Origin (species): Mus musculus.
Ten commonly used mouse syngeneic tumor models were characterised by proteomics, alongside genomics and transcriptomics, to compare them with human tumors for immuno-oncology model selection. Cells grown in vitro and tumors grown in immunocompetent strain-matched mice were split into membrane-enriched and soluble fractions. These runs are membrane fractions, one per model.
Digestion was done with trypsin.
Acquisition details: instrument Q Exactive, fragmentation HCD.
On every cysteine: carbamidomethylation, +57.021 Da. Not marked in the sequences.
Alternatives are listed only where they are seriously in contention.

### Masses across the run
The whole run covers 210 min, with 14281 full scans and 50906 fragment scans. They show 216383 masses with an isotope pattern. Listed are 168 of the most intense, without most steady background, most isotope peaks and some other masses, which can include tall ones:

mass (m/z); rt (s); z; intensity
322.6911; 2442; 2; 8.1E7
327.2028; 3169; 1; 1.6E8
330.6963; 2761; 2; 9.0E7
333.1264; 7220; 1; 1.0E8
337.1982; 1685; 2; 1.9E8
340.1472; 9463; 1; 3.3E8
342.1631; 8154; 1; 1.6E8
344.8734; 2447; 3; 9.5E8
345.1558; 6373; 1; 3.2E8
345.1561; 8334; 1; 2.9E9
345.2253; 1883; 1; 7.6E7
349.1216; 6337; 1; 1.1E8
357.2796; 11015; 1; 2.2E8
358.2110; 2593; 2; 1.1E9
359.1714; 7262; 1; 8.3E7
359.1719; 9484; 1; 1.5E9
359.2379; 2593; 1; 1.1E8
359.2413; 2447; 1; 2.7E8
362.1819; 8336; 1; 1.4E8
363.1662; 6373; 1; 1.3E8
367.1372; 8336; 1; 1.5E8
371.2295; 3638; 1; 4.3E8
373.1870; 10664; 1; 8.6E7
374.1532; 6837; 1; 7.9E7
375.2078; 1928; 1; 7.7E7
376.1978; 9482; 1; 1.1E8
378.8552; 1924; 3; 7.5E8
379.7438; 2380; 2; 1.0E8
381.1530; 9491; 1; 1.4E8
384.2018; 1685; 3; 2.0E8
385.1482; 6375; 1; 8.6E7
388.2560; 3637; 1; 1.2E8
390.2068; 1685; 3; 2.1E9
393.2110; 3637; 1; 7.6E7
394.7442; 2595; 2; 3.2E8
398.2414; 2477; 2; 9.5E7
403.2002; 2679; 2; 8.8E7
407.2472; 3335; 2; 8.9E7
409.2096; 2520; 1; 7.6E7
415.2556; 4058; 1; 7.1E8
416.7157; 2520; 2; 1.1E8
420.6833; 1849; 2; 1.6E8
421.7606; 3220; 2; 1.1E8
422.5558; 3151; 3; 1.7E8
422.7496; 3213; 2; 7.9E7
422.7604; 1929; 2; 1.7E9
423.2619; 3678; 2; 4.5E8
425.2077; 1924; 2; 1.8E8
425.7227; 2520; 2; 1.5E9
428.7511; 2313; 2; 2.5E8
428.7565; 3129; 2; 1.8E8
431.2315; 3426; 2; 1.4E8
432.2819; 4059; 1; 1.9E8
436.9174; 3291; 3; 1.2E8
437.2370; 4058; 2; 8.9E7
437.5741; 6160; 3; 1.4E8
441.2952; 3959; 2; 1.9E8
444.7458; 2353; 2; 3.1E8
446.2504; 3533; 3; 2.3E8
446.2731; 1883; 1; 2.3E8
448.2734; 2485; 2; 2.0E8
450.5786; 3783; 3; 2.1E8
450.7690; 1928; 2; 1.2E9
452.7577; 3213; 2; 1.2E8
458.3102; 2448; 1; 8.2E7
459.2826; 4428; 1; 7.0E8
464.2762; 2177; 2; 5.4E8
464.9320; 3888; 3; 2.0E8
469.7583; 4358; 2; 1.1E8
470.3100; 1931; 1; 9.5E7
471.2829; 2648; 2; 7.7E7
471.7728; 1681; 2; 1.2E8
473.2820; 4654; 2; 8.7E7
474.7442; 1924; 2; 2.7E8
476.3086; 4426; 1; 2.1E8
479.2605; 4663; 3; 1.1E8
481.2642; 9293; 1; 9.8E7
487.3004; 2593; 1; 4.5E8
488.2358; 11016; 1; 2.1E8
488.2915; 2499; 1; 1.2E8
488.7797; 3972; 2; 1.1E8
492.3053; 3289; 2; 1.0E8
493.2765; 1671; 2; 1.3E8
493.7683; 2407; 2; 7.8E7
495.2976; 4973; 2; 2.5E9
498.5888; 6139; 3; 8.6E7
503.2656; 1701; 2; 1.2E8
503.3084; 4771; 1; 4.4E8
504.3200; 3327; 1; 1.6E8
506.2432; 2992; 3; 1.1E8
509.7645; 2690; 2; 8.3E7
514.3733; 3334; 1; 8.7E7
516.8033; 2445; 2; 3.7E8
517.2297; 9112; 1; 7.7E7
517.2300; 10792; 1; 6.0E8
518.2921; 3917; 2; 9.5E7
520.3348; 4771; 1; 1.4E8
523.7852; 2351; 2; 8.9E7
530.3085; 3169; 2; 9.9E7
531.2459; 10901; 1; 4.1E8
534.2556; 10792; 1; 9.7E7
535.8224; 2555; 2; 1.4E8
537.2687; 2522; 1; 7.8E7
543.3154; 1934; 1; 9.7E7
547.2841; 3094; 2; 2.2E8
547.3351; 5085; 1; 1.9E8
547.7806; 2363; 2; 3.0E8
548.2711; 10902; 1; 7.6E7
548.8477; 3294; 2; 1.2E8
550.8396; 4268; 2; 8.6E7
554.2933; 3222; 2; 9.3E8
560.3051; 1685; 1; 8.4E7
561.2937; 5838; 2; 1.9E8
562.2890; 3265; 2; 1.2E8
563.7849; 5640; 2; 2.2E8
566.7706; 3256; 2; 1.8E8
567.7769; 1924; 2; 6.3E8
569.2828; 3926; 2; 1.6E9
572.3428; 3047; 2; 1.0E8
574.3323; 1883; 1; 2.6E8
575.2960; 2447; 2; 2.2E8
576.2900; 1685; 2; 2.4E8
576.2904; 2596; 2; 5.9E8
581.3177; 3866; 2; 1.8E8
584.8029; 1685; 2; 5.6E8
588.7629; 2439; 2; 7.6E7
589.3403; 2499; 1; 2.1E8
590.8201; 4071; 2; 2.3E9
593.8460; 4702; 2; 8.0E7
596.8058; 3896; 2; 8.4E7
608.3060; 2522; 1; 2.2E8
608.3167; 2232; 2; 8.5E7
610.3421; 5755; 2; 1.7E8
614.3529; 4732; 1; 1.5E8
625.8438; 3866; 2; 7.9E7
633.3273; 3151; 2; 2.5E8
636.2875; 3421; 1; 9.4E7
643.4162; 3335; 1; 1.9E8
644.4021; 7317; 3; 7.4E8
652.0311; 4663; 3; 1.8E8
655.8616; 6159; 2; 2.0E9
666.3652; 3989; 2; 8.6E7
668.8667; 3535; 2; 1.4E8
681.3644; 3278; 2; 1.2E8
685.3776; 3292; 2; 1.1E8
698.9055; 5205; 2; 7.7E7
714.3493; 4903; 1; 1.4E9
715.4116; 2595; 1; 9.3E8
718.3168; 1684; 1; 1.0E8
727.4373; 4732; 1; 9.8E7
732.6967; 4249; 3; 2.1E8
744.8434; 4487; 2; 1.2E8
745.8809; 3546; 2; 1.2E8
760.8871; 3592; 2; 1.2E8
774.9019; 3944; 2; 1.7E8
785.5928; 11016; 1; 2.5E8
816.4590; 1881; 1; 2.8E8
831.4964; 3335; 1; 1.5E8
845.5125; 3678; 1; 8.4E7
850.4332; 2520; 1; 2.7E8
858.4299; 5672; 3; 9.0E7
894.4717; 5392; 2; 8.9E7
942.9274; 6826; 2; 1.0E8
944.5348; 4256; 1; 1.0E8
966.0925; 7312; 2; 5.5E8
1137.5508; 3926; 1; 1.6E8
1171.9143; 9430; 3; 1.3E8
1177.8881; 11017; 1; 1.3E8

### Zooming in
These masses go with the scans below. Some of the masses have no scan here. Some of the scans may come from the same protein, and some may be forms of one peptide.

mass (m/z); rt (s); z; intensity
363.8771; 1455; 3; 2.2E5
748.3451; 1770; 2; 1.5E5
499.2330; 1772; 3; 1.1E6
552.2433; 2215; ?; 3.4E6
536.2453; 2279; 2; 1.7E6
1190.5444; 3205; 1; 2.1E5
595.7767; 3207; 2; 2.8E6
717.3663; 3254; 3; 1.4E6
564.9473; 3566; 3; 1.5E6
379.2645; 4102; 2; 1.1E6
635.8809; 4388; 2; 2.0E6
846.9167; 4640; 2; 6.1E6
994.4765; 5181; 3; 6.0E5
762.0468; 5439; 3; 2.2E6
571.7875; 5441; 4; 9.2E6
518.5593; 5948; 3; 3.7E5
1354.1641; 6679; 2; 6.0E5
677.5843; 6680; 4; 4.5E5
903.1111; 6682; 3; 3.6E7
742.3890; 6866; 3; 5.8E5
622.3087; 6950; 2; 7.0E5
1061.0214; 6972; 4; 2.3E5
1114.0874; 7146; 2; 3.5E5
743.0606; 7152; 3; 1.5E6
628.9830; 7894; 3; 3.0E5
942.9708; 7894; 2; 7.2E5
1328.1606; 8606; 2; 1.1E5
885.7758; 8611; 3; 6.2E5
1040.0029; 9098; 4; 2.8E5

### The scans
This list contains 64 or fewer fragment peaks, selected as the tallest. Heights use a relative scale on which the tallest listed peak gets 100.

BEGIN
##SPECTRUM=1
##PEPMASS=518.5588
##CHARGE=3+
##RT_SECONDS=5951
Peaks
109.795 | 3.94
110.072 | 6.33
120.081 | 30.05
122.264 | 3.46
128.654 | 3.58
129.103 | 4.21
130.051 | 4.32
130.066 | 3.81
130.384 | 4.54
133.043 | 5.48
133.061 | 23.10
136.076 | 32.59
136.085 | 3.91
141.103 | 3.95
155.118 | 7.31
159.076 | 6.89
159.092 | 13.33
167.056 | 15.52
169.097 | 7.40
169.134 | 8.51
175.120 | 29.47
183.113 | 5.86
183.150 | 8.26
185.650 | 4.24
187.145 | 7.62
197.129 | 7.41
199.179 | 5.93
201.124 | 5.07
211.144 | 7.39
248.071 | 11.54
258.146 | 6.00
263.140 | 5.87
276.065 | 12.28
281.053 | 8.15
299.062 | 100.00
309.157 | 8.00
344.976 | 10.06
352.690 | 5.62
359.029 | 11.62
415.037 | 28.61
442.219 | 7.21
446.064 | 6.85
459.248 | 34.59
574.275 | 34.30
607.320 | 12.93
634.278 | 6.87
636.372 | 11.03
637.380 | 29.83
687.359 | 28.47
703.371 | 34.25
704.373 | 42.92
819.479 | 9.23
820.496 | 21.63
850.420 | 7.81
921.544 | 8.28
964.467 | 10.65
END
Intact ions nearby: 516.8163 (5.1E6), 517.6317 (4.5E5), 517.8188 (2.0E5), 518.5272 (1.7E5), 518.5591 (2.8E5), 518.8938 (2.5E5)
Ion assignments: none
Best hit: no peptide assigned

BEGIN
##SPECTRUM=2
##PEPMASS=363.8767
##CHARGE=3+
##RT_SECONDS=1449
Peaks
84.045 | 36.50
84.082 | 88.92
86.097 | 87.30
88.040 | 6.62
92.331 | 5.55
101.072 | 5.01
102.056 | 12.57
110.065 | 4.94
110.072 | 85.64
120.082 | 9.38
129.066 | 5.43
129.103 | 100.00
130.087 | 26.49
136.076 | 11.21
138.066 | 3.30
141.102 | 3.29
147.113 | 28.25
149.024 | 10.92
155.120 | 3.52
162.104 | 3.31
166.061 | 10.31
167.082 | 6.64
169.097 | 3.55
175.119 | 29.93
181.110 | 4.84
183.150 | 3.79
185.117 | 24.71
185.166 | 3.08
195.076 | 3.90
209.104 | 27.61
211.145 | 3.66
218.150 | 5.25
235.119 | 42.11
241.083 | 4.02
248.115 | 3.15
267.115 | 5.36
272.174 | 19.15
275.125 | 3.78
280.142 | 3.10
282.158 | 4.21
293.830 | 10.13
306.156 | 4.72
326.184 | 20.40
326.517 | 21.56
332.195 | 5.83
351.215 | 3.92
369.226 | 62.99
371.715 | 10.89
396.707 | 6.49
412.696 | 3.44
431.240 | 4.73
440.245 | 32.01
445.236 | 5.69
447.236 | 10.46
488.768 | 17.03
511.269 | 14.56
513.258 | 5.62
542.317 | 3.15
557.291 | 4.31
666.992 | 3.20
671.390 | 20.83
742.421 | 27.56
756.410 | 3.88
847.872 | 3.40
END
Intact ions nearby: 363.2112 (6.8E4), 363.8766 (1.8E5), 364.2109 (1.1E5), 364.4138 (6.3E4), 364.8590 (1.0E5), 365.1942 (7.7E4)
Ion assignments: [(175.12, "y1 +R"), (272.17, "y2 +P"), (369.23, "y3 +P"), (185.12, "y3²⁺"), (671.39, "y6 +SSK"), (742.42, "y7 +A"), (371.72, "y7²⁺"), (440.25, "y8²⁺ +H"), (293.83, "y8³⁺"), (488.77, "y9²⁺ +P"), (326.18, "y9³⁺"), (211.15, "b2 +LP"), (351.22, "y3-H2O"), (431.24, "y8-H2O²⁺"), (183.15, "a2"), (181.11, "internal HA-CO"), (209.10, "internal HA"), (235.12, "internal PH"), (306.16, "internal PHA"), (84.08, "imm. K-NH3"), (86.10, "imm. L/I"), (110.07, "imm. H"), (326.52, "y9³⁺ isotope")]
Best hit: LPHASSKPPR
Confidence: probable
Close rivals: none close
Protein: Nucleoporin NDC1 (Ndc1, Q8VCB1)

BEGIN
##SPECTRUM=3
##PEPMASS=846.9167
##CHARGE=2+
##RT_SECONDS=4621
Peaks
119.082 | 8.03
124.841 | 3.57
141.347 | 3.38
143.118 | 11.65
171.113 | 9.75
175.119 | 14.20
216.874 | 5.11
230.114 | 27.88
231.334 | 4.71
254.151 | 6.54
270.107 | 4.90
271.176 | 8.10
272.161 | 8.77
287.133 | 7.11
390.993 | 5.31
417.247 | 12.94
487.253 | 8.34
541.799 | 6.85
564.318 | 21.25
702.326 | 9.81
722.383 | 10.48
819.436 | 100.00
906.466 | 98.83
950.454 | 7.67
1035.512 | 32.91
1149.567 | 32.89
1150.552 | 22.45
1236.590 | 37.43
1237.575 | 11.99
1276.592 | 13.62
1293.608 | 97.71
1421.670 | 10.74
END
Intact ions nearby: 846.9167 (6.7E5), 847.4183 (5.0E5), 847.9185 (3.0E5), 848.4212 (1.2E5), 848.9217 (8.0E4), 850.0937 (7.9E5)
Ion assignments: [(175.12, "y1 +R"), (417.25, "y3 +LE"), (564.32, "y4 +F"), (722.38, "y6 +SA"), (819.44, "y7 +P"), (906.47, "y8 +S"), (1035.51, "y9 +E"), (1149.57, "y10 +N"), (1236.59, "y11 +S"), (1293.61, "y12 +G"), (1421.67, "y13 +Q"), (171.11, "b2 +GI"), (272.16, "b3 +T"), (1276.59, "b13"), (287.13, "y2-NH3"), (702.33, "y13-H2O²⁺"), (254.15, "b3-H2O"), (143.12, "a2"), (230.11, "internal TQ")]
Best hit: GITQGSNESPSAFLER
Confidence: likely
Close rivals: none close

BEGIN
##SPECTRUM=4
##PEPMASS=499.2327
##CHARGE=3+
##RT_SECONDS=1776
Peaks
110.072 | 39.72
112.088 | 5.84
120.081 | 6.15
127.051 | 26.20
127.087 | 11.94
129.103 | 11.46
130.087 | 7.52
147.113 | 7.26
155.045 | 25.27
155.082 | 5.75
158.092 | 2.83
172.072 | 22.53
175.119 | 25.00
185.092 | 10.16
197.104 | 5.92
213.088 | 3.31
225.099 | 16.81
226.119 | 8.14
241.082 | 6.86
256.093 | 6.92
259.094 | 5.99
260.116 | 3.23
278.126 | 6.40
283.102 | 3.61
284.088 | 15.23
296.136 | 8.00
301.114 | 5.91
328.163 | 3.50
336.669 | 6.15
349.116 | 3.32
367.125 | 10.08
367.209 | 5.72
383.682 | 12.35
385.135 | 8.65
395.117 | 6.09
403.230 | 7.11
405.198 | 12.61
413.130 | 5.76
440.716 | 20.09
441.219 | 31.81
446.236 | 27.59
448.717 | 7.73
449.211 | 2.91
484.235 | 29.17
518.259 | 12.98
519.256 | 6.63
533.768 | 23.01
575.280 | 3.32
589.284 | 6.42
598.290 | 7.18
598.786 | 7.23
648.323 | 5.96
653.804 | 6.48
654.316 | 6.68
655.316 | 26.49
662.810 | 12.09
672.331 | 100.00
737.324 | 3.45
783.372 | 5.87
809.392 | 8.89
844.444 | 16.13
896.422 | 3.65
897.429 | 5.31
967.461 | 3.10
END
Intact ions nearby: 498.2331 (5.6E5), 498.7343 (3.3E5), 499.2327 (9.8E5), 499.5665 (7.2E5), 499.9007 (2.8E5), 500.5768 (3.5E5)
Ion assignments: [(175.12, "y1 +R"), (446.24, "y4 +PSS"), (575.28, "y5 +E"), (672.33, "y6 +P"), (336.67, "y6²⁺"), (809.39, "y7 +H"), (405.20, "y7²⁺"), (896.42, "y8 +S"), (448.72, "y8²⁺"), (967.46, "y9 +A"), (484.24, "y9²⁺"), (533.77, "y10²⁺ +V"), (598.29, "y11²⁺ +E"), (662.81, "y12²⁺ +E"), (172.07, "b2 +GN"), (301.11, "b3 +E"), (158.09, "y1-NH3"), (654.32, "y6-H2O"), (589.28, "y11-H2O²⁺"), (653.80, "y12-H2O²⁺"), (155.05, "b2-NH3"), (283.10, "b3-H2O"), (284.09, "b3-NH3"), (413.13, "b4-NH3"), (185.09, "internal PS"), (197.10, "internal SH-CO"), (225.10, "internal SH"), (241.08, "internal EE-H2O"), (259.09, "internal EE"), (278.13, "internal ASH-H2O"), (296.14, "internal ASH"), (110.07, "imm. H"), (112.09, "imm. R-NH3"), (598.79, "y11²⁺ isotope")]
Best hit: GNEEVASHPEPSSR
Confidence: confident
Close rivals: none close
Protein: Ribosomal biogenesis protein LAS1L (Las1l, A2BE28)

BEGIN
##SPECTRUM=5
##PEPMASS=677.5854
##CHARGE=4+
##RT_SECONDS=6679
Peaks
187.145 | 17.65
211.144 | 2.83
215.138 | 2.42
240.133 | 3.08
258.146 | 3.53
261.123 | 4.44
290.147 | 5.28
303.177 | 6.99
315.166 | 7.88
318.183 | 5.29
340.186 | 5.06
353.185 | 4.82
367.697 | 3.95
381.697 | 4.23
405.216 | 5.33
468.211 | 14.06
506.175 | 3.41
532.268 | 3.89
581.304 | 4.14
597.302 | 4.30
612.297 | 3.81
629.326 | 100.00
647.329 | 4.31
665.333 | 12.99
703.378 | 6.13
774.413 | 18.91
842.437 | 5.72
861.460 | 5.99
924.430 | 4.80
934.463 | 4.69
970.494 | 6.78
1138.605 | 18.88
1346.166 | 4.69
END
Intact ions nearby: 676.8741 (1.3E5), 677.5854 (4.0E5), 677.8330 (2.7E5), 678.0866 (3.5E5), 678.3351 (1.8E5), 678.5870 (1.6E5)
Ion assignments: [(290.15, "y2 +DR"), (532.27, "y4 +LE"), (629.33, "y5 +P"), (315.17, "y5²⁺"), (842.44, "y7 +NV"), (970.49, "y8 +Q"), (258.15, "b2 +EK"), (665.33, "b5 +PYF"), (381.70, "b6²⁺ +P"), (612.30, "y5-NH3"), (240.13, "b2-H2O"), (647.33, "b5-H2O"), (924.43, "b15-H2O²⁺"), (211.14, "internal PI"), (261.12, "internal PY"), (340.19, "internal IPE")]
Best hit: EKPYFPIPEDCTFIQNVPLEDR
Confidence: probable
Close rivals: none close
Protein: Heterogeneous nuclear ribonucleoprotein U (Hnrnpu, Q8VEK3)

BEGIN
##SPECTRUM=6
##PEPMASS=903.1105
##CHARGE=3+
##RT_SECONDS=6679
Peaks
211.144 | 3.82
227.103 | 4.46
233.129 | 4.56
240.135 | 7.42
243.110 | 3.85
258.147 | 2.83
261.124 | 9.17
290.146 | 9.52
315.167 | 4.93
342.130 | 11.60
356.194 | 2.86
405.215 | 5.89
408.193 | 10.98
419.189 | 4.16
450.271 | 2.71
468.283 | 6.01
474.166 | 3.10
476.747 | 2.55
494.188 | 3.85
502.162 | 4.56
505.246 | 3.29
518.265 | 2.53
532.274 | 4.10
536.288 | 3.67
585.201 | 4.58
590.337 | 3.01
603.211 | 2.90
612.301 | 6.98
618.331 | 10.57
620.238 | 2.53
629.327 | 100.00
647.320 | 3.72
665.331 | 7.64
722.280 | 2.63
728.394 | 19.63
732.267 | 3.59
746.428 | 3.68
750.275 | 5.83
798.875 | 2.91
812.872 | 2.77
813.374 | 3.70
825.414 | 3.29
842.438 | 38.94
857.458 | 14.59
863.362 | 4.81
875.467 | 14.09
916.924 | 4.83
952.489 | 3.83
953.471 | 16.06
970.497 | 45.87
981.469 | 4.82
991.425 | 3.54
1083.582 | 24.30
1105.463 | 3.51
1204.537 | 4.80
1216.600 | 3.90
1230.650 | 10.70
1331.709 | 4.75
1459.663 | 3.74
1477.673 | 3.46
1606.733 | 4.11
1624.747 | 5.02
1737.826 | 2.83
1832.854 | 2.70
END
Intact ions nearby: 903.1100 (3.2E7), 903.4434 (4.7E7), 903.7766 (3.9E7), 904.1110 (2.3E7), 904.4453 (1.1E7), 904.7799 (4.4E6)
The same neutral mass as scan 5, in a different charge state and at about the same time. Shared peaks include scan 5's b2, b5, y2, y4, y5, y5²⁺, y7 and y8.
Ion assignments: [(290.15, "y2 +DR"), (419.19, "y3 +E"), (532.27, "y4 +L"), (629.33, "y5 +P"), (315.17, "y5²⁺"), (728.39, "y6 +V"), (842.44, "y7 +N"), (970.50, "y8 +Q"), (1083.58, "y9 +I"), (1230.65, "y10 +F"), (1331.71, "y11 +T"), (1832.85, "y15"), (916.92, "y15²⁺"), (258.15, "b2 +EK"), (518.27, "b4 +PY"), (665.33, "b5 +F"), (875.47, "b7 +PI"), (1216.60, "b10 +PED"), (1477.67, "b12 +CT"), (1624.75, "b13 +F"), (812.87, "b13²⁺"), (1737.83, "b14 +I"), (612.30, "y5-NH3"), (825.41, "y7-NH3"), (952.49, "y8-H2O"), (953.47, "y8-NH3"), (476.75, "y8-H2O²⁺"), (240.14, "b2-H2O"), (647.32, "b5-H2O"), (857.46, "b7-H2O"), (1459.66, "b12-H2O"), (981.47, "b16-H2O²⁺"), (211.14, "internal PI"), (227.10, "internal PE"), (233.13, "internal PY-CO"), (243.11, "internal QN"), (261.12, "internal PY"), (342.13, "internal PED"), (356.19, "internal IQN"), (408.19, "internal PYF"), (502.16, "internal PEDC"), (505.25, "internal PYFP"), (536.29, "internal KPYF"), (603.21, "internal PEDCT"), (618.33, "internal PYFPI"), (750.28, "internal PEDCTF"), (813.37, "b13²⁺ isotope")]
Best hit: EKPYFPIPEDCTFIQNVPLEDR
Confidence: confident
Close rivals: none close
Protein: Heterogeneous nuclear ribonucleoprotein U (Hnrnpu, Q8VEK3)

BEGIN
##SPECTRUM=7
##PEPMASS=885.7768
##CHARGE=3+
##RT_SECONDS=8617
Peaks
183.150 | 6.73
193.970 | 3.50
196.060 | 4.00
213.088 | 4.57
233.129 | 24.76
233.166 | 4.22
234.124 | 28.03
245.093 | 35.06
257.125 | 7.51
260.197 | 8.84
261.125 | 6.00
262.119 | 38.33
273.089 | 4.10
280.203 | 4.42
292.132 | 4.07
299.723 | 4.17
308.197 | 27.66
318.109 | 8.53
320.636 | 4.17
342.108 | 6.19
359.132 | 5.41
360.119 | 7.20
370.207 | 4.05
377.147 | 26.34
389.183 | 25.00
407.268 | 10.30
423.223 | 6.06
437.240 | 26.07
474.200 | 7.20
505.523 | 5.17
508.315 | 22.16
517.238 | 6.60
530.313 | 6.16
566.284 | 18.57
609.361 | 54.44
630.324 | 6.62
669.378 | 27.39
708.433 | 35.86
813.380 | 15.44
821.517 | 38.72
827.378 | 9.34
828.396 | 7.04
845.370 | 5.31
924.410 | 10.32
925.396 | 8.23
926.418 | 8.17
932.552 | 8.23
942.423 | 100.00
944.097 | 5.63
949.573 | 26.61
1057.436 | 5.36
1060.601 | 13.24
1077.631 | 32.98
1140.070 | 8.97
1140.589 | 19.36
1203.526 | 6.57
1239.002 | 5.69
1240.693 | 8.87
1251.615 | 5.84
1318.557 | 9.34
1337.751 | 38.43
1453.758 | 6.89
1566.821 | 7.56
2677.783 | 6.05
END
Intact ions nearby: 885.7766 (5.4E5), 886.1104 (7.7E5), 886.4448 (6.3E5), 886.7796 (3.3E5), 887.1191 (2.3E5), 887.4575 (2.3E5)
Ion assignments: [(260.20, "y2 +IK"), (407.27, "y3 +F"), (508.32, "y4 +T"), (609.36, "y5 +T"), (708.43, "y6 +V"), (821.52, "y7 +L"), (949.57, "y8 +Q"), (1077.63, "y9 +Q"), (1240.69, "y10 +Y"), (1337.75, "y11 +P"), (669.38, "y11²⁺"), (1566.82, "y13 +ND"), (262.12, "b2 +NF"), (377.15, "b3 +D"), (474.20, "b4 +P"), (813.38, "b7 +PIE"), (942.42, "b8 +E"), (1203.53, "b10 +FN"), (1318.56, "b11 +D"), (932.55, "y8-NH3"), (1060.60, "y9-NH3"), (530.31, "y9-H2O²⁺"), (245.09, "b2-NH3"), (359.13, "b3-H2O"), (360.12, "b3-NH3"), (924.41, "b8-H2O"), (925.40, "b8-NH3"), (234.12, "a2"), (213.09, "internal DP"), (233.13, "internal PY-CO"), (257.13, "internal QQ"), (261.13, "internal PY"), (292.13, "internal YQ"), (308.20, "internal PPI"), (370.21, "internal QQL"), (389.18, "internal PYQ"), (423.22, "internal DPPI"), (437.24, "internal PPIE"), (517.24, "internal PYQQ"), (566.28, "internal PPIEE"), (630.32, "internal PYQQL")]
Best hit: NFDPPIEEFNDPYQQLVTTFIK
Confidence: confident
Close rivals: none close
Protein: Prenylcysteine oxidase 1 (Pcyox1, Q9CQF9)

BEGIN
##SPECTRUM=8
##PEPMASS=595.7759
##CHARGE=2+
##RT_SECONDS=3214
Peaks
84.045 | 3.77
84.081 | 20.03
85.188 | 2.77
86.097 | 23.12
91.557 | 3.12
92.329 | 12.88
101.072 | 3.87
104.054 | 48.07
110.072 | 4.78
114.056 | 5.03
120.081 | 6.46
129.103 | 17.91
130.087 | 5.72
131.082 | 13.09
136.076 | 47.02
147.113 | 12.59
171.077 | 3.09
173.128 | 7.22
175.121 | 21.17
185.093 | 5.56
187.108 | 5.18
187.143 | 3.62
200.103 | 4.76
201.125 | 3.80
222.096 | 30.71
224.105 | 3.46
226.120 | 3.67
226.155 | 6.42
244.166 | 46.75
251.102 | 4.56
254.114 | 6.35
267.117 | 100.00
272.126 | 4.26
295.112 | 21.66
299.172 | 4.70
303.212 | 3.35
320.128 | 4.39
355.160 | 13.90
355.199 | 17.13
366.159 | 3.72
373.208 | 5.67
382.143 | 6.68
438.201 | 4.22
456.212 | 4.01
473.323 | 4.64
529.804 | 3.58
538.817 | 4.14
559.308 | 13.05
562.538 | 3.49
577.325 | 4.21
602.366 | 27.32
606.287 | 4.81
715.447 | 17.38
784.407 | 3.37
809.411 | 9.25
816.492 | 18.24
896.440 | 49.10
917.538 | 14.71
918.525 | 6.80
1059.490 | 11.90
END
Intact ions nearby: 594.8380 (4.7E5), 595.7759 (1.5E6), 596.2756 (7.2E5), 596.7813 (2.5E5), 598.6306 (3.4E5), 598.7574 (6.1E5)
Ion assignments: [(147.11, "y1 +K"), (244.17, "y2 +P"), (373.21, "y3 +E"), (559.31, "y5 +SV"), (809.41, "y7 +SY"), (896.44, "y8 +S"), (1059.49, "y9 +Y"), (295.11, "b2 +MY"), (382.14, "b3 +S"), (129.10, "y1-H2O"), (130.09, "y1-NH3"), (226.16, "y2-H2O"), (355.20, "y3-H2O"), (267.12, "a2"), (187.11, "internal SV"), (251.10, "internal YS"), (84.05, "imm. E-H2O"), (84.08, "imm. K-NH3"), (104.05, "imm. M"), (136.08, "imm. Y")]
Best hit: MYSSYSVEPK
Confidence: confident
Close rivals: none close
Protein: Nucleoporin NDC1 (Ndc1, Q8VCB1)

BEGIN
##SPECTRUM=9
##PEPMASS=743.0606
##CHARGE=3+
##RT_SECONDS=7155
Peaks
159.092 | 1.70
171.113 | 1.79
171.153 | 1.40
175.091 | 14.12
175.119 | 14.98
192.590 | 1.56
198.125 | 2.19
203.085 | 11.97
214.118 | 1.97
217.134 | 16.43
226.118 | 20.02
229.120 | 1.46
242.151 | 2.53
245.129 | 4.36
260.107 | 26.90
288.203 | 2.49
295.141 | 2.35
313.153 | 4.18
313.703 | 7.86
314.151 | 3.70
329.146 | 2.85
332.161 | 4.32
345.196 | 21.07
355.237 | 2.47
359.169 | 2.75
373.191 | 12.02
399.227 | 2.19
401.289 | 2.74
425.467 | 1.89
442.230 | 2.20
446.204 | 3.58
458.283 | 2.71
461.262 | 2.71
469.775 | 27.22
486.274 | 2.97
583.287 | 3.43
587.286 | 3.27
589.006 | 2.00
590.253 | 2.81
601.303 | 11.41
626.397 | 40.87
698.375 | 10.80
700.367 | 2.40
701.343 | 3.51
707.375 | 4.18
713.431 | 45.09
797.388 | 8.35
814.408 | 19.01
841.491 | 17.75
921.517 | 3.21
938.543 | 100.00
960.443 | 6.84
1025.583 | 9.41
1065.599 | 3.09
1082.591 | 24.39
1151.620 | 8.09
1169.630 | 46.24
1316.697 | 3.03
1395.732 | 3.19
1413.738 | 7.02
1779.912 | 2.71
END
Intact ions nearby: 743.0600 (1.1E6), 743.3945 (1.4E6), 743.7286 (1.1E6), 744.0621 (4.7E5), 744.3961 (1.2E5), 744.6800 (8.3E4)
Ion assignments: [(175.12, "y1 +R"), (288.20, "y2 +I"), (401.29, "y3 +L"), (626.40, "y5 +PQ"), (313.70, "y5²⁺"), (713.43, "y6 +S"), (841.49, "y7 +Q"), (938.54, "y8 +P"), (469.78, "y8²⁺"), (1025.58, "y9 +S"), (1082.59, "y10 +G"), (1169.63, "y11 +S"), (1316.70, "y12 +F"), (1413.74, "y13 +P"), (707.38, "y13²⁺"), (203.09, "b2 +MA"), (260.11, "b3 +G"), (373.19, "b4 +I"), (486.27, "b5 +L"), (601.30, "b6 +D"), (700.37, "b7 +V"), (814.41, "b8 +N"), (921.52, "y8-NH3"), (461.26, "y8-NH3²⁺"), (1151.62, "y11-H2O"), (1395.73, "y13-H2O"), (698.38, "y13-H2O²⁺"), (583.29, "b6-H2O"), (797.39, "b8-NH3"), (175.09, "a2"), (345.20, "a4"), (458.28, "a5"), (171.11, "internal GI"), (198.13, "internal PQ-CO"), (214.12, "internal VN"), (217.13, "internal PF-CO"), (226.12, "internal PQ"), (229.12, "internal LD"), (242.15, "internal QL"), (245.13, "internal PF"), (295.14, "internal SPQ-H2O"), (313.15, "internal SPQ"), (314.15, "internal PFS-H2O"), (329.15, "internal DVN"), (332.16, "internal PFS"), (355.24, "internal QLI"), (359.17, "internal NPF"), (399.23, "internal GILD"), (442.23, "internal LDVN"), (446.20, "internal NPFS")]
Best hit: MAGILDVNPFSGSPQSPQLIR
Confidence: confident
Close rivals: none close
Protein: Nucleoporin NDC1 (Ndc1, Q8VCB1)

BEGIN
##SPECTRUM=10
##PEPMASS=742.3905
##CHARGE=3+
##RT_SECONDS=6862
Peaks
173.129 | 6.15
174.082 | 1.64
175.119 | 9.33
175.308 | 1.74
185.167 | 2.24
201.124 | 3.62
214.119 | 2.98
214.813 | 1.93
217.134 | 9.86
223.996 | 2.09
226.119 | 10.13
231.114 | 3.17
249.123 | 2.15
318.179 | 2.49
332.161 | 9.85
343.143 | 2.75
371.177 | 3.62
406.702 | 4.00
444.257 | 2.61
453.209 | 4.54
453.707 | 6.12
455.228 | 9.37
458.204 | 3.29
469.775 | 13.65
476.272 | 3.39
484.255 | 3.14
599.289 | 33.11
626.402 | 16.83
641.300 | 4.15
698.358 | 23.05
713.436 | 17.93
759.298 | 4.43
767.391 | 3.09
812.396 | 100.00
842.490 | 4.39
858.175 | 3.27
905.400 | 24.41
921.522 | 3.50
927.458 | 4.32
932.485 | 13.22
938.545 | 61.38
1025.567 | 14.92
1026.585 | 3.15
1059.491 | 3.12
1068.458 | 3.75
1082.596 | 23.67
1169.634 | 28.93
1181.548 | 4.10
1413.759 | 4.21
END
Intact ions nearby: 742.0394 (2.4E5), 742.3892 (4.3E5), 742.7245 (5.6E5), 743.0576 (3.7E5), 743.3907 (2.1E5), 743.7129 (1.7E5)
Relative to scan 9, the neutral mass is about 2.01 Da lighter. Shared peaks include scan 9's y5, y6, y8, y8²⁺, y9, y10, y11 and y13. Moved by the same mass: that scan's b6 to 599.29, b7 to 698.36, b8 to 812.40.
Ion assignments: [(175.12, "y1 +R"), (626.40, "y5"), (713.44, "y6 +S"), (938.55, "y8 +PQ"), (469.78, "y8²⁺"), (1025.57, "y9 +S"), (1082.60, "y10 +G"), (1169.63, "y11 +S"), (1413.76, "y13 +PF"), (599.29, "b6"), (698.36, "b7 +V"), (812.40, "b8 +N"), (921.52, "y8-NH3"), (371.18, "b4-H2O"), (484.26, "b5-H2O"), (214.12, "internal VN"), (226.12, "internal PQ"), (332.16, "internal PFS")]
Best hit: M[Oxidation]AGILD[Dehydrated]VNPFSGSPQSPQLIR
Confidence: possible
Close rivals: none close
Protein: Nucleoporin NDC1 (Ndc1, Q8VCB1), if the peptide is right

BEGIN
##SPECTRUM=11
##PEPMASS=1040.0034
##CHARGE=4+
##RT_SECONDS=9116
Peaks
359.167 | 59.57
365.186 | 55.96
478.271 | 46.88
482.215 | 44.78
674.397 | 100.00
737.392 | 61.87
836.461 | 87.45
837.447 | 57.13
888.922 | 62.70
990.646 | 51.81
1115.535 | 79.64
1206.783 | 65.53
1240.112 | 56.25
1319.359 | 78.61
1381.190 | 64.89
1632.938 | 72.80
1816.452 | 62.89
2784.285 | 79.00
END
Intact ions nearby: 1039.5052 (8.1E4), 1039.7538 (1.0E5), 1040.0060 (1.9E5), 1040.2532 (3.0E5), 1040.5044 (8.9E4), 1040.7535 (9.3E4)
Ion assignments: [(365.19, "y3 +MSK"), (478.27, "y4 +I"), (674.40, "y6 +PV"), (359.17, "b3 +RSD"), (737.39, "b7"), (836.46, "b8 +V")]
Best hit: RSDPPLAVLTQDNMTVDDIENMINETSYNGFPVIMSK via the M+2 peak
Confidence: unlikely
Close rivals: RSDPPLAVLTQDNMTVDDIENMINETSYN[Deamidated]GFPVIMSK via the M+1 peak (unlikely)
Either deamidation, or the instrument picked a heavier isotope.
Protein: H(+)/Cl(-) exchange transporter 3 (Clcn3, P51791), if the peptide is right

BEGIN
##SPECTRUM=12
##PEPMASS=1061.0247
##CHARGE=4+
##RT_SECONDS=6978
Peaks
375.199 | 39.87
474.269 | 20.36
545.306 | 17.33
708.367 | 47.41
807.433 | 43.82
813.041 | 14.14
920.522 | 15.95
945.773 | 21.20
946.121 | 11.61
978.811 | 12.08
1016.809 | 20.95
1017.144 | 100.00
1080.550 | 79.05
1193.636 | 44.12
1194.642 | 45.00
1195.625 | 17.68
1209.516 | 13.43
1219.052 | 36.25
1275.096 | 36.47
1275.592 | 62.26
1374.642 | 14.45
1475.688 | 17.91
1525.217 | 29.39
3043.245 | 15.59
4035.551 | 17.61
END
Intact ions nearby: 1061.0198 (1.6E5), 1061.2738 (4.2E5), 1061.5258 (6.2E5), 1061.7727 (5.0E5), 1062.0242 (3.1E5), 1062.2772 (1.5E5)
Ion assignments: [(375.20, "y3 +NNK"), (474.27, "y4 +V"), (545.31, "y5 +A"), (708.37, "y6 +Y"), (807.43, "y7 +V"), (920.52, "y8 +I"), (1080.55, "y9 +C"), (1193.64, "y10 +I"), (1275.10, "b22²⁺"), (945.77, "b25³⁺ +SQA"), (1016.81, "b27³⁺ +NV"), (1194.64, "y10 isotope"), (1275.59, "b22²⁺ isotope")]
Best hit: VPTHIVDYSEAEQSDEQLHQEISQANVICIVYAVNNK
Confidence: probable
Close rivals: none close
Protein: Mitochondrial Rho GTPase 1 (Rhot1, Q8BG51)

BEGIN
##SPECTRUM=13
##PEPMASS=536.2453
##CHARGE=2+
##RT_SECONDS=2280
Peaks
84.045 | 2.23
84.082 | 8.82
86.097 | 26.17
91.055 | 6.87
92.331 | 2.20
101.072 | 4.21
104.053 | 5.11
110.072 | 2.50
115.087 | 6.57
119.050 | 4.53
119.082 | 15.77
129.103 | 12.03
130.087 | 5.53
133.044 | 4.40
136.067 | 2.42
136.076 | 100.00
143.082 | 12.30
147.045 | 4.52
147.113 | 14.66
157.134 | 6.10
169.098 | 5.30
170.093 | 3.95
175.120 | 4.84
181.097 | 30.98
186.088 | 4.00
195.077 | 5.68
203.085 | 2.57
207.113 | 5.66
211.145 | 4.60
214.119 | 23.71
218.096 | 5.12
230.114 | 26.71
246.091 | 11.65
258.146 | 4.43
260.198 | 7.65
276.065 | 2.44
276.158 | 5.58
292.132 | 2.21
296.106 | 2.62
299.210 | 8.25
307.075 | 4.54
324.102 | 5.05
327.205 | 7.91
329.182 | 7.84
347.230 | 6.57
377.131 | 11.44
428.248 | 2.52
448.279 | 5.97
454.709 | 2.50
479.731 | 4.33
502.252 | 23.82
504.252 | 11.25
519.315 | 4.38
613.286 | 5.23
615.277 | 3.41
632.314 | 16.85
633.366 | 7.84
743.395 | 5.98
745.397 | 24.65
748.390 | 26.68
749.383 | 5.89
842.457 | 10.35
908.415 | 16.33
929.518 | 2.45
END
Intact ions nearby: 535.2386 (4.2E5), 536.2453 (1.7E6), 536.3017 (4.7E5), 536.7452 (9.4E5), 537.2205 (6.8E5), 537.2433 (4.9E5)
Ion assignments: [(147.11, "y1 +K"), (260.20, "y2 +L"), (347.23, "y3 +S"), (448.28, "y4 +T"), (519.32, "y5 +A"), (633.37, "y6 +N"), (748.39, "y7 +D"), (908.42, "y8 +C"), (454.71, "y8²⁺"), (324.10, "b2 +YC"), (129.10, "y1-H2O"), (130.09, "y1-NH3"), (296.11, "a2"), (84.08, "imm. K-NH3"), (86.10, "imm. L/I"), (133.04, "imm. C(cam)"), (136.08, "imm. Y")]
Best hit: YCDNATSLK
Confidence: confident
Close rivals: none close
Protein: NADPH oxidase 2 (Cybb, Q61093)

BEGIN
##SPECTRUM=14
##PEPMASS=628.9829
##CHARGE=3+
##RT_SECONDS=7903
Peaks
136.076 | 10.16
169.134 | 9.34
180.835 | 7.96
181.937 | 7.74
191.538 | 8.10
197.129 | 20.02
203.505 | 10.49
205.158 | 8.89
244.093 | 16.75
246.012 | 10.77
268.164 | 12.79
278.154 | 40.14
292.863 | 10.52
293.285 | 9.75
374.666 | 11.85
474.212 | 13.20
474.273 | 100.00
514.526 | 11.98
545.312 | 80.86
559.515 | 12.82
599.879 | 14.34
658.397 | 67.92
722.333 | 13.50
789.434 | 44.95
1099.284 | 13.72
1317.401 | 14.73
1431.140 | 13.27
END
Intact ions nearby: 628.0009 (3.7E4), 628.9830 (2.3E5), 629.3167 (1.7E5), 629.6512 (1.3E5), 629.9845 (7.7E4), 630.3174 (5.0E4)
Ion assignments: [(278.15, "y2 +MK"), (474.27, "y4 +PV"), (545.31, "y5 +A"), (658.40, "y6 +I"), (789.43, "y7 +M"), (169.13, "internal PV-CO"), (197.13, "internal PV"), (244.09, "internal NE"), (268.16, "internal APV")]
Best hit: AGFSETFLNEMIAPVMK
Confidence: probable
Close rivals: none close
Protein: Prenylcysteine oxidase 1 (Pcyox1, Q9CQF9)

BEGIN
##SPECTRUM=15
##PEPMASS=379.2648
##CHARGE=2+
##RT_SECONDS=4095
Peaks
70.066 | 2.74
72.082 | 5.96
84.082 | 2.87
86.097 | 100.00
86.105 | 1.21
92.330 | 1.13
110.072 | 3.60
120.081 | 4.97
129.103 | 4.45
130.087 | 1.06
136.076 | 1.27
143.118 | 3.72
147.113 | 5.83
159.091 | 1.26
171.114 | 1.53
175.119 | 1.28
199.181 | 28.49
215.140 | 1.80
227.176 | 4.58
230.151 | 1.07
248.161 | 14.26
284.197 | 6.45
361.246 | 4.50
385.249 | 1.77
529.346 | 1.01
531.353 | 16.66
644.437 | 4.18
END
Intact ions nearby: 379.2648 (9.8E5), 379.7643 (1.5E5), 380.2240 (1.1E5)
Ion assignments: [(147.11, "y1 +K"), (248.16, "y2 +T"), (361.25, "y3 +I"), (531.35, "y5 +GI"), (644.44, "y6 +L"), (227.18, "b2 +LL"), (284.20, "b3 +G"), (129.10, "y1-H2O"), (130.09, "y1-NH3"), (230.15, "y2-H2O"), (199.18, "a2"), (143.12, "internal LG-CO"), (171.11, "internal LG"), (215.14, "internal IT"), (385.25, "internal GIIT"), (84.08, "imm. K-NH3"), (86.10, "imm. L/I")]
Best hit: LLGIITK
Confidence: probable
Close rivals: none close
Protein: a variant or close relative of H(+)/Cl(-) exchange transporter 3 (Clcn3, P51791)

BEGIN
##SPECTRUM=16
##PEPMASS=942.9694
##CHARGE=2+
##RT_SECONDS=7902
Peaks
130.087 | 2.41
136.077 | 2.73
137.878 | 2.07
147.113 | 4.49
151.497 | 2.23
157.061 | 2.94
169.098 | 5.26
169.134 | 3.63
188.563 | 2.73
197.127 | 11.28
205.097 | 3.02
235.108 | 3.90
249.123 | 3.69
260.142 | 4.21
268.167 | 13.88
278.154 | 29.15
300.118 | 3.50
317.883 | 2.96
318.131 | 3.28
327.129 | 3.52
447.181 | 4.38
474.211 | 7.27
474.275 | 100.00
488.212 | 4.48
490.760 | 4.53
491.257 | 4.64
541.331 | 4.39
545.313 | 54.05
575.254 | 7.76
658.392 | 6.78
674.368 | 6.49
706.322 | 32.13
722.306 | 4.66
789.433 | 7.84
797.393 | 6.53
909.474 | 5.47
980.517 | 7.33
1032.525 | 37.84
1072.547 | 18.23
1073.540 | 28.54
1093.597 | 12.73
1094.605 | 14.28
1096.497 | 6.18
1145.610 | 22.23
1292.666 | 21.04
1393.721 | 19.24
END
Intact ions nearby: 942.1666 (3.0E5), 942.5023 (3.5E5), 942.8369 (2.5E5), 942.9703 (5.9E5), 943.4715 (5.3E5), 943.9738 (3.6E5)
Same neutral mass as scan 14, at another charge and at about the same time. The peaks in common include that scan's y2, y4, y5, y6 and y7.
Ion assignments: [(147.11, "y1 +K"), (278.15, "y2 +M"), (474.28, "y4 +PV"), (545.31, "y5 +A"), (658.39, "y6 +I"), (789.43, "y7 +M"), (1032.53, "y9 +NE"), (1145.61, "y10 +L"), (1292.67, "y11 +F"), (1393.72, "y12 +T"), (1096.50, "b10"), (130.09, "y1-NH3"), (260.14, "y2-H2O"), (575.25, "b6-H2O"), (169.10, "internal AP"), (169.13, "internal PV-CO"), (197.13, "internal PV"), (205.10, "internal GF"), (235.11, "internal FS"), (249.12, "internal TF"), (268.17, "internal APV"), (300.12, "internal SET-H2O"), (318.13, "internal SET")]
Best hit: AGFSETFLNEMIAPVMK
Confidence: confident
Close rivals: none close
Protein: Prenylcysteine oxidase 1 (Pcyox1, Q9CQF9)

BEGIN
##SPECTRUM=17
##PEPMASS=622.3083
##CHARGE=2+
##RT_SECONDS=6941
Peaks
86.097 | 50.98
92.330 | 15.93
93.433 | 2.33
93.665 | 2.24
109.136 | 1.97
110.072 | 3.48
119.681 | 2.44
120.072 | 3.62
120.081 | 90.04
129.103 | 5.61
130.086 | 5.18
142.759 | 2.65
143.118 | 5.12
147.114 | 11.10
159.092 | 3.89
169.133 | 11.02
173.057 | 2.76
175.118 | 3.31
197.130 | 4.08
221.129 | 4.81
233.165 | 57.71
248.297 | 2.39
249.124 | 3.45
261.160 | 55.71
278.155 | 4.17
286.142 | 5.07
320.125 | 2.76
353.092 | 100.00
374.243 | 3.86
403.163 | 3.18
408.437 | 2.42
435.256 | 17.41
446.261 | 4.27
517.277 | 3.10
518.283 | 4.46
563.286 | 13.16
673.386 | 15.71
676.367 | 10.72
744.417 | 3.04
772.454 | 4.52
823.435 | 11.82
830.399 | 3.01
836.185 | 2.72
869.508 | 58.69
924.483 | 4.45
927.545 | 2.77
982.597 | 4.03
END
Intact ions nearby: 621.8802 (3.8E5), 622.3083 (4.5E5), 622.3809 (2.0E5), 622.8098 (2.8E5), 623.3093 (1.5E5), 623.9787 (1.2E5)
Ion assignments: [(147.11, "y1 +K"), (278.16, "y2 +M"), (563.29, "y5 +GDL"), (676.37, "y6 +I"), (823.44, "y7 +F"), (924.48, "y8 +T"), (173.06, "b2 +GD"), (320.13, "b3 +F"), (129.10, "y1-H2O"), (130.09, "y1-NH3"), (403.16, "b4-H2O"), (286.14, "internal IGD"), (86.10, "imm. L/I"), (120.08, "imm. F")]
Best hit: GDFTFIGDLMK
Confidence: confident
Close rivals: none close
Protein: Non-SMC condensin I complex, subunit G (Ncapg, E9PWG6)

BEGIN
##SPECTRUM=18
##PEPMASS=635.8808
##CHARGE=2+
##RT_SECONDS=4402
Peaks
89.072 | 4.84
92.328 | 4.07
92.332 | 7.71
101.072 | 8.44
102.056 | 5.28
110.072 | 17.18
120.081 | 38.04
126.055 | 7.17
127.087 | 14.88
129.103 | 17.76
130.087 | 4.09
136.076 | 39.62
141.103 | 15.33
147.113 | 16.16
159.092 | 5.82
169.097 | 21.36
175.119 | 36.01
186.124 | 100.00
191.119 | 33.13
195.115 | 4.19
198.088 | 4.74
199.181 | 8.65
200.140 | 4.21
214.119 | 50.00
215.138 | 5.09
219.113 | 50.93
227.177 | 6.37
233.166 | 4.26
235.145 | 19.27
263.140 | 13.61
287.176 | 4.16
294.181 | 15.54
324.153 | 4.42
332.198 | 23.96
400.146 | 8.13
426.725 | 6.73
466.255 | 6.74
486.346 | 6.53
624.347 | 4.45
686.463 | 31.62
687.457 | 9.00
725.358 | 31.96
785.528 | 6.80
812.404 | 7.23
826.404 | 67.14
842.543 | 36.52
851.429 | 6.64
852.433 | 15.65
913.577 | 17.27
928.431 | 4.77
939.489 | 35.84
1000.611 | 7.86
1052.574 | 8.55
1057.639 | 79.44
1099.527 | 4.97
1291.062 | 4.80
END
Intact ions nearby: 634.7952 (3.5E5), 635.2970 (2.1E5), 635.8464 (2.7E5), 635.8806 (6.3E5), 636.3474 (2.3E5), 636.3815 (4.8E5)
Ion assignments: [(175.12, "y1 +R"), (486.35, "y4 +VIV"), (686.46, "y6 +TV"), (785.53, "y7 +V"), (842.54, "y8 +G"), (913.58, "y9 +A"), (1000.61, "y10 +S"), (1057.64, "y11 +G"), (214.12, "b2 +NV"), (186.12, "a2")]
Best hit: NVGSAGVTVVIVR
Confidence: confident
Close rivals: none close
Protein: Phosphoserine aminotransferase (Psat1, Q99K85)
Probable co-eluting peptide: AFIITGQTYTR (2+), giving b2 219.11, b3 332.20, y6 725.36, y7 826.40, y8 939.49, y9 1052.57

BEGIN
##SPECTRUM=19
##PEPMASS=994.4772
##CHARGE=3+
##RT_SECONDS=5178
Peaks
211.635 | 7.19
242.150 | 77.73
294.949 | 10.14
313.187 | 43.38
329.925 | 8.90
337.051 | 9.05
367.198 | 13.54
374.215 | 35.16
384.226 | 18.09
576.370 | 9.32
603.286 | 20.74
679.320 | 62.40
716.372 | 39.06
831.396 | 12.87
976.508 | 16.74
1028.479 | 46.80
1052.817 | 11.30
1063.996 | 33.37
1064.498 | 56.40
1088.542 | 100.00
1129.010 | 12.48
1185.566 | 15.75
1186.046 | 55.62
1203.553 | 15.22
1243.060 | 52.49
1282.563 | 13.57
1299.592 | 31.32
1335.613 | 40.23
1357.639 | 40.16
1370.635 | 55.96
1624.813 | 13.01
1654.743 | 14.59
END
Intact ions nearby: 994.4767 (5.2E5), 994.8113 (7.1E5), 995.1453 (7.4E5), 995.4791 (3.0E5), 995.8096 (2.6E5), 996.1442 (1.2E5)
Ion assignments: [(374.22, "y4"), (603.29, "y7 +GGD"), (716.37, "y8 +L"), (831.40, "y9 +D"), (1088.54, "y12 +GSL"), (1203.55, "y13 +N[Deamidated]"), (1357.64, "y15 +PG"), (679.32, "y15²⁺"), (1028.48, "y22²⁺"), (1064.00, "y23²⁺ +A"), (1243.06, "y26²⁺ +DNE"), (1299.59, "y27²⁺ +L"), (1370.64, "y29²⁺ +AA"), (242.15, "b2 +LQ"), (313.19, "b3 +A"), (384.23, "b4 +A"), (1185.57, "y13-H2O"), (367.20, "b4-NH3"), (1064.50, "y23²⁺ isotope")]
Best hit: LQAALDNEAGGRPAMEPGN[Deamidated]GSLDLGGDAAGR
Confidence: probable
Close rivals: none close
Protein: Heterogeneous nuclear ribonucleoprotein U (Hnrnpu, Q8VEK3)

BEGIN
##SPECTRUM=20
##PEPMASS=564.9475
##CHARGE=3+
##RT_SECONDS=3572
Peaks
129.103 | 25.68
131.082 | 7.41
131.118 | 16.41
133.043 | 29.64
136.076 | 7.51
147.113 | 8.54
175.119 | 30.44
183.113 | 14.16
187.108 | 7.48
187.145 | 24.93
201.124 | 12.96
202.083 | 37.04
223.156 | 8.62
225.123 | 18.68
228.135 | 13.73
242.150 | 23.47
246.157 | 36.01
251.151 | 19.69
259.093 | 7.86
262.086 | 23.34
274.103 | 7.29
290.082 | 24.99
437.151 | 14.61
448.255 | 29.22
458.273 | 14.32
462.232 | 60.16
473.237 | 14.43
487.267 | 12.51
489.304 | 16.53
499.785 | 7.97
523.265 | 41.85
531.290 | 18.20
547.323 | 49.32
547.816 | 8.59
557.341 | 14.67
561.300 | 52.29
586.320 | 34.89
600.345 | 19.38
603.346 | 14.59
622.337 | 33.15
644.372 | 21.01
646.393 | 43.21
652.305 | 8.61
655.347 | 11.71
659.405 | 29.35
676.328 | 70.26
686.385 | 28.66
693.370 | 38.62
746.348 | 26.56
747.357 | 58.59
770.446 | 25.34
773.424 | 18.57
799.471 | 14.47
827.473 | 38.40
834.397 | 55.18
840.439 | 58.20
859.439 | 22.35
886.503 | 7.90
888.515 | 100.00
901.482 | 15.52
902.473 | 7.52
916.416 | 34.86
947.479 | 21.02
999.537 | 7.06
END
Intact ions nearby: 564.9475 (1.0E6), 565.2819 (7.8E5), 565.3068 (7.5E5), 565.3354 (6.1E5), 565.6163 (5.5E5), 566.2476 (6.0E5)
Ion assignments: [(175.12, "y1 +R"), (246.16, "y2 +A"), (462.23, "y4 +SE"), (561.30, "y5 +V"), (676.33, "y6 +D"), (834.40, "y8 +SA"), (947.48, "y9 +L"), (473.24, "b4"), (586.32, "b5 +L"), (746.35, "b6 +C"), (859.44, "b7 +L"), (274.10, "internal SAD"), (133.04, "imm. C(cam)")]
Best hit: KETNLCLSADVSEAR
Confidence: confident
Close rivals: none close
Protein: Uridine 5'-monophosphate synthase (Umps, P13439)

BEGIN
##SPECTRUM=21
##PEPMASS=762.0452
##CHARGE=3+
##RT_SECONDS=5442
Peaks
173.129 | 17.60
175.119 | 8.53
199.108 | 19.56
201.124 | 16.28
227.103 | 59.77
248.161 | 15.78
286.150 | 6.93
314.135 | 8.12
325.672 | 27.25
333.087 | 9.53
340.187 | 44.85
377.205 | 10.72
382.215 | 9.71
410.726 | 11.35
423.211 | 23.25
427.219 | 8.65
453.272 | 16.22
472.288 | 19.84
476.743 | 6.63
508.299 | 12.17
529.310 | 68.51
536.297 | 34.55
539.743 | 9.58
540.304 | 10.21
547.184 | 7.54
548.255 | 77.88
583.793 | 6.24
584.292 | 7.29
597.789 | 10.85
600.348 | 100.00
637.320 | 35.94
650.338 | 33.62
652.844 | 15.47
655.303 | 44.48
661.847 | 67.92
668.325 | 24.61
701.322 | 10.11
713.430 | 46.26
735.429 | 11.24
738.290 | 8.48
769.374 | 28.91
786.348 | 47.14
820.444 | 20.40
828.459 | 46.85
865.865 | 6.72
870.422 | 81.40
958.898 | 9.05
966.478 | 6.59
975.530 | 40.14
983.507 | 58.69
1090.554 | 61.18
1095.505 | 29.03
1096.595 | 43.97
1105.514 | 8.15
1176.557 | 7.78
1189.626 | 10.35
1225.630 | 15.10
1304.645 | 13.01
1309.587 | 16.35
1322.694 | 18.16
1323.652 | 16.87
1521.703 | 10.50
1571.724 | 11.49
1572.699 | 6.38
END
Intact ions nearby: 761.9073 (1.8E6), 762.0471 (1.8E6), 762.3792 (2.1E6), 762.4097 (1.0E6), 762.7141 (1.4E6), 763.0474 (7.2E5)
Ion assignments: [(175.12, "y1 +R"), (472.29, "y4 +PSI"), (529.31, "y5 +G"), (600.35, "y6 +A"), (713.43, "y7 +I"), (828.46, "y8 +D"), (975.53, "y9 +F"), (1090.55, "y10 +D"), (1189.63, "y11 +V"), (1304.65, "y12 +D"), (1521.70, "y14 +GC"), (286.15, "b2 +RE"), (423.21, "b3 +H"), (536.30, "b4 +I"), (650.34, "b5 +N"), (325.67, "b5²⁺"), (382.22, "b6²⁺ +L"), (820.44, "b7 +G"), (410.73, "b7²⁺"), (1095.51, "b9 +CD"), (548.26, "b9²⁺"), (597.79, "b10²⁺ +V"), (1309.59, "b11 +D"), (655.30, "b11²⁺"), (786.35, "b13²⁺ +FD"), (539.74, "b9-NH3²⁺"), (1176.56, "b10-H2O"), (508.30, "a4"), (333.09, "internal GCD")]
Best hit: REHINLGCDVDFDIAGPSIR
Confidence: confident
Close rivals: none close
Protein: Non-selective voltage-gated ion channel VDAC1 (Vdac1, Q60932)
Probable co-eluting peptide: LSPELLTTGSFETK (2+), giving b2 201.12, y2 248.16, y3 377.21, b4 427.22, b5 540.30, y6 668.33, y7 769.37, y8 870.42, y9 983.51, y10 1096.60, y11 1225.63, y12 1322.69

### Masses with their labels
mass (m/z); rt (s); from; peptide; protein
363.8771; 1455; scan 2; LPHASSKPPR; Ndc1
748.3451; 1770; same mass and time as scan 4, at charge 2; GNEEVASHPEPSSR; Las1l
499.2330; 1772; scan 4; GNEEVASHPEPSSR; Las1l
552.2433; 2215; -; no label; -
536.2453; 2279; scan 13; YCDNATSLK; Cybb
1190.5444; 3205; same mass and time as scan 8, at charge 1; MYSSYSVEPK; Ndc1
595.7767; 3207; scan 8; MYSSYSVEPK; Ndc1
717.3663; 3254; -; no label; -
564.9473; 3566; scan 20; KETNLCLSADVSEAR; Umps
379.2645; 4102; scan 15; LLGIITK; a variant or close relative of Clcn3
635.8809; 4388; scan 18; NVGSAGVTVVIVR; Psat1
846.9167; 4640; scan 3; GITQGSNESPSAFLER (uncertain); -
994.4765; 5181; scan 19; LQAALDNEAGGRPAMEPGN[Deamidated]GSLDLGGDAAGR; Hnrnpu
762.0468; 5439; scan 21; REHINLGCDVDFDIAGPSIR; Vdac1
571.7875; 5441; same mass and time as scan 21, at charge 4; REHINLGCDVDFDIAGPSIR; Vdac1
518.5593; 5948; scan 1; no label; -
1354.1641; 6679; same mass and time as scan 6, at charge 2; EKPYFPIPEDCTFIQNVPLEDR; Hnrnpu
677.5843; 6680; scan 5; EKPYFPIPEDCTFIQNVPLEDR; Hnrnpu
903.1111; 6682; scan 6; EKPYFPIPEDCTFIQNVPLEDR; Hnrnpu
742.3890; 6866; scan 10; M[Oxidation]AGILD[Dehydrated]VNPFSGSPQSPQLIR (uncertain); Ndc1, if the peptide is right
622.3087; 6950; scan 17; GDFTFIGDLMK; Ncapg
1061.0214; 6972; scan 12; VPTHIVDYSEAEQSDEQLHQEISQANVICIVYAVNNK; Rhot1
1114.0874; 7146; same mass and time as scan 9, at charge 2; MAGILDVNPFSGSPQSPQLIR; Ndc1
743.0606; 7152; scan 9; MAGILDVNPFSGSPQSPQLIR; Ndc1
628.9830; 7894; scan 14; AGFSETFLNEMIAPVMK; Pcyox1
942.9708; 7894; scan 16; AGFSETFLNEMIAPVMK; Pcyox1
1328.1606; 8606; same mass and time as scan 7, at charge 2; NFDPPIEEFNDPYQQLVTTFIK; Pcyox1
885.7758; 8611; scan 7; NFDPPIEEFNDPYQQLVTTFIK; Pcyox1
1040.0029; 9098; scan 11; RSDPPLAVLTQDNMTVDDIENMINETSYNGFPVIMSK via the M+2 peak (only a guess); Clcn3, if the peptide is right

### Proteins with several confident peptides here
- Scans 2, 8 and 9: 3 peptides of Nucleoporin NDC1 (Ndc1, Q8VCB1). These scans cover residues 394-403, 458-478 and 607-616 of its 673 residues. Scan 10 may belong here too.
- Scans 5, 6 and 19: 2 peptides of Heterogeneous nuclear ribonucleoprotein U (Hnrnpu, Q8VEK3). These scans cover residues 38-68 and 439-460 of its 800 residues.
- Scans 7, 14 and 16: 2 peptides of Prenylcysteine oxidase 1 (Pcyox1, Q9CQF9). These scans cover residues 206-222 and 328-349 of its 505 residues.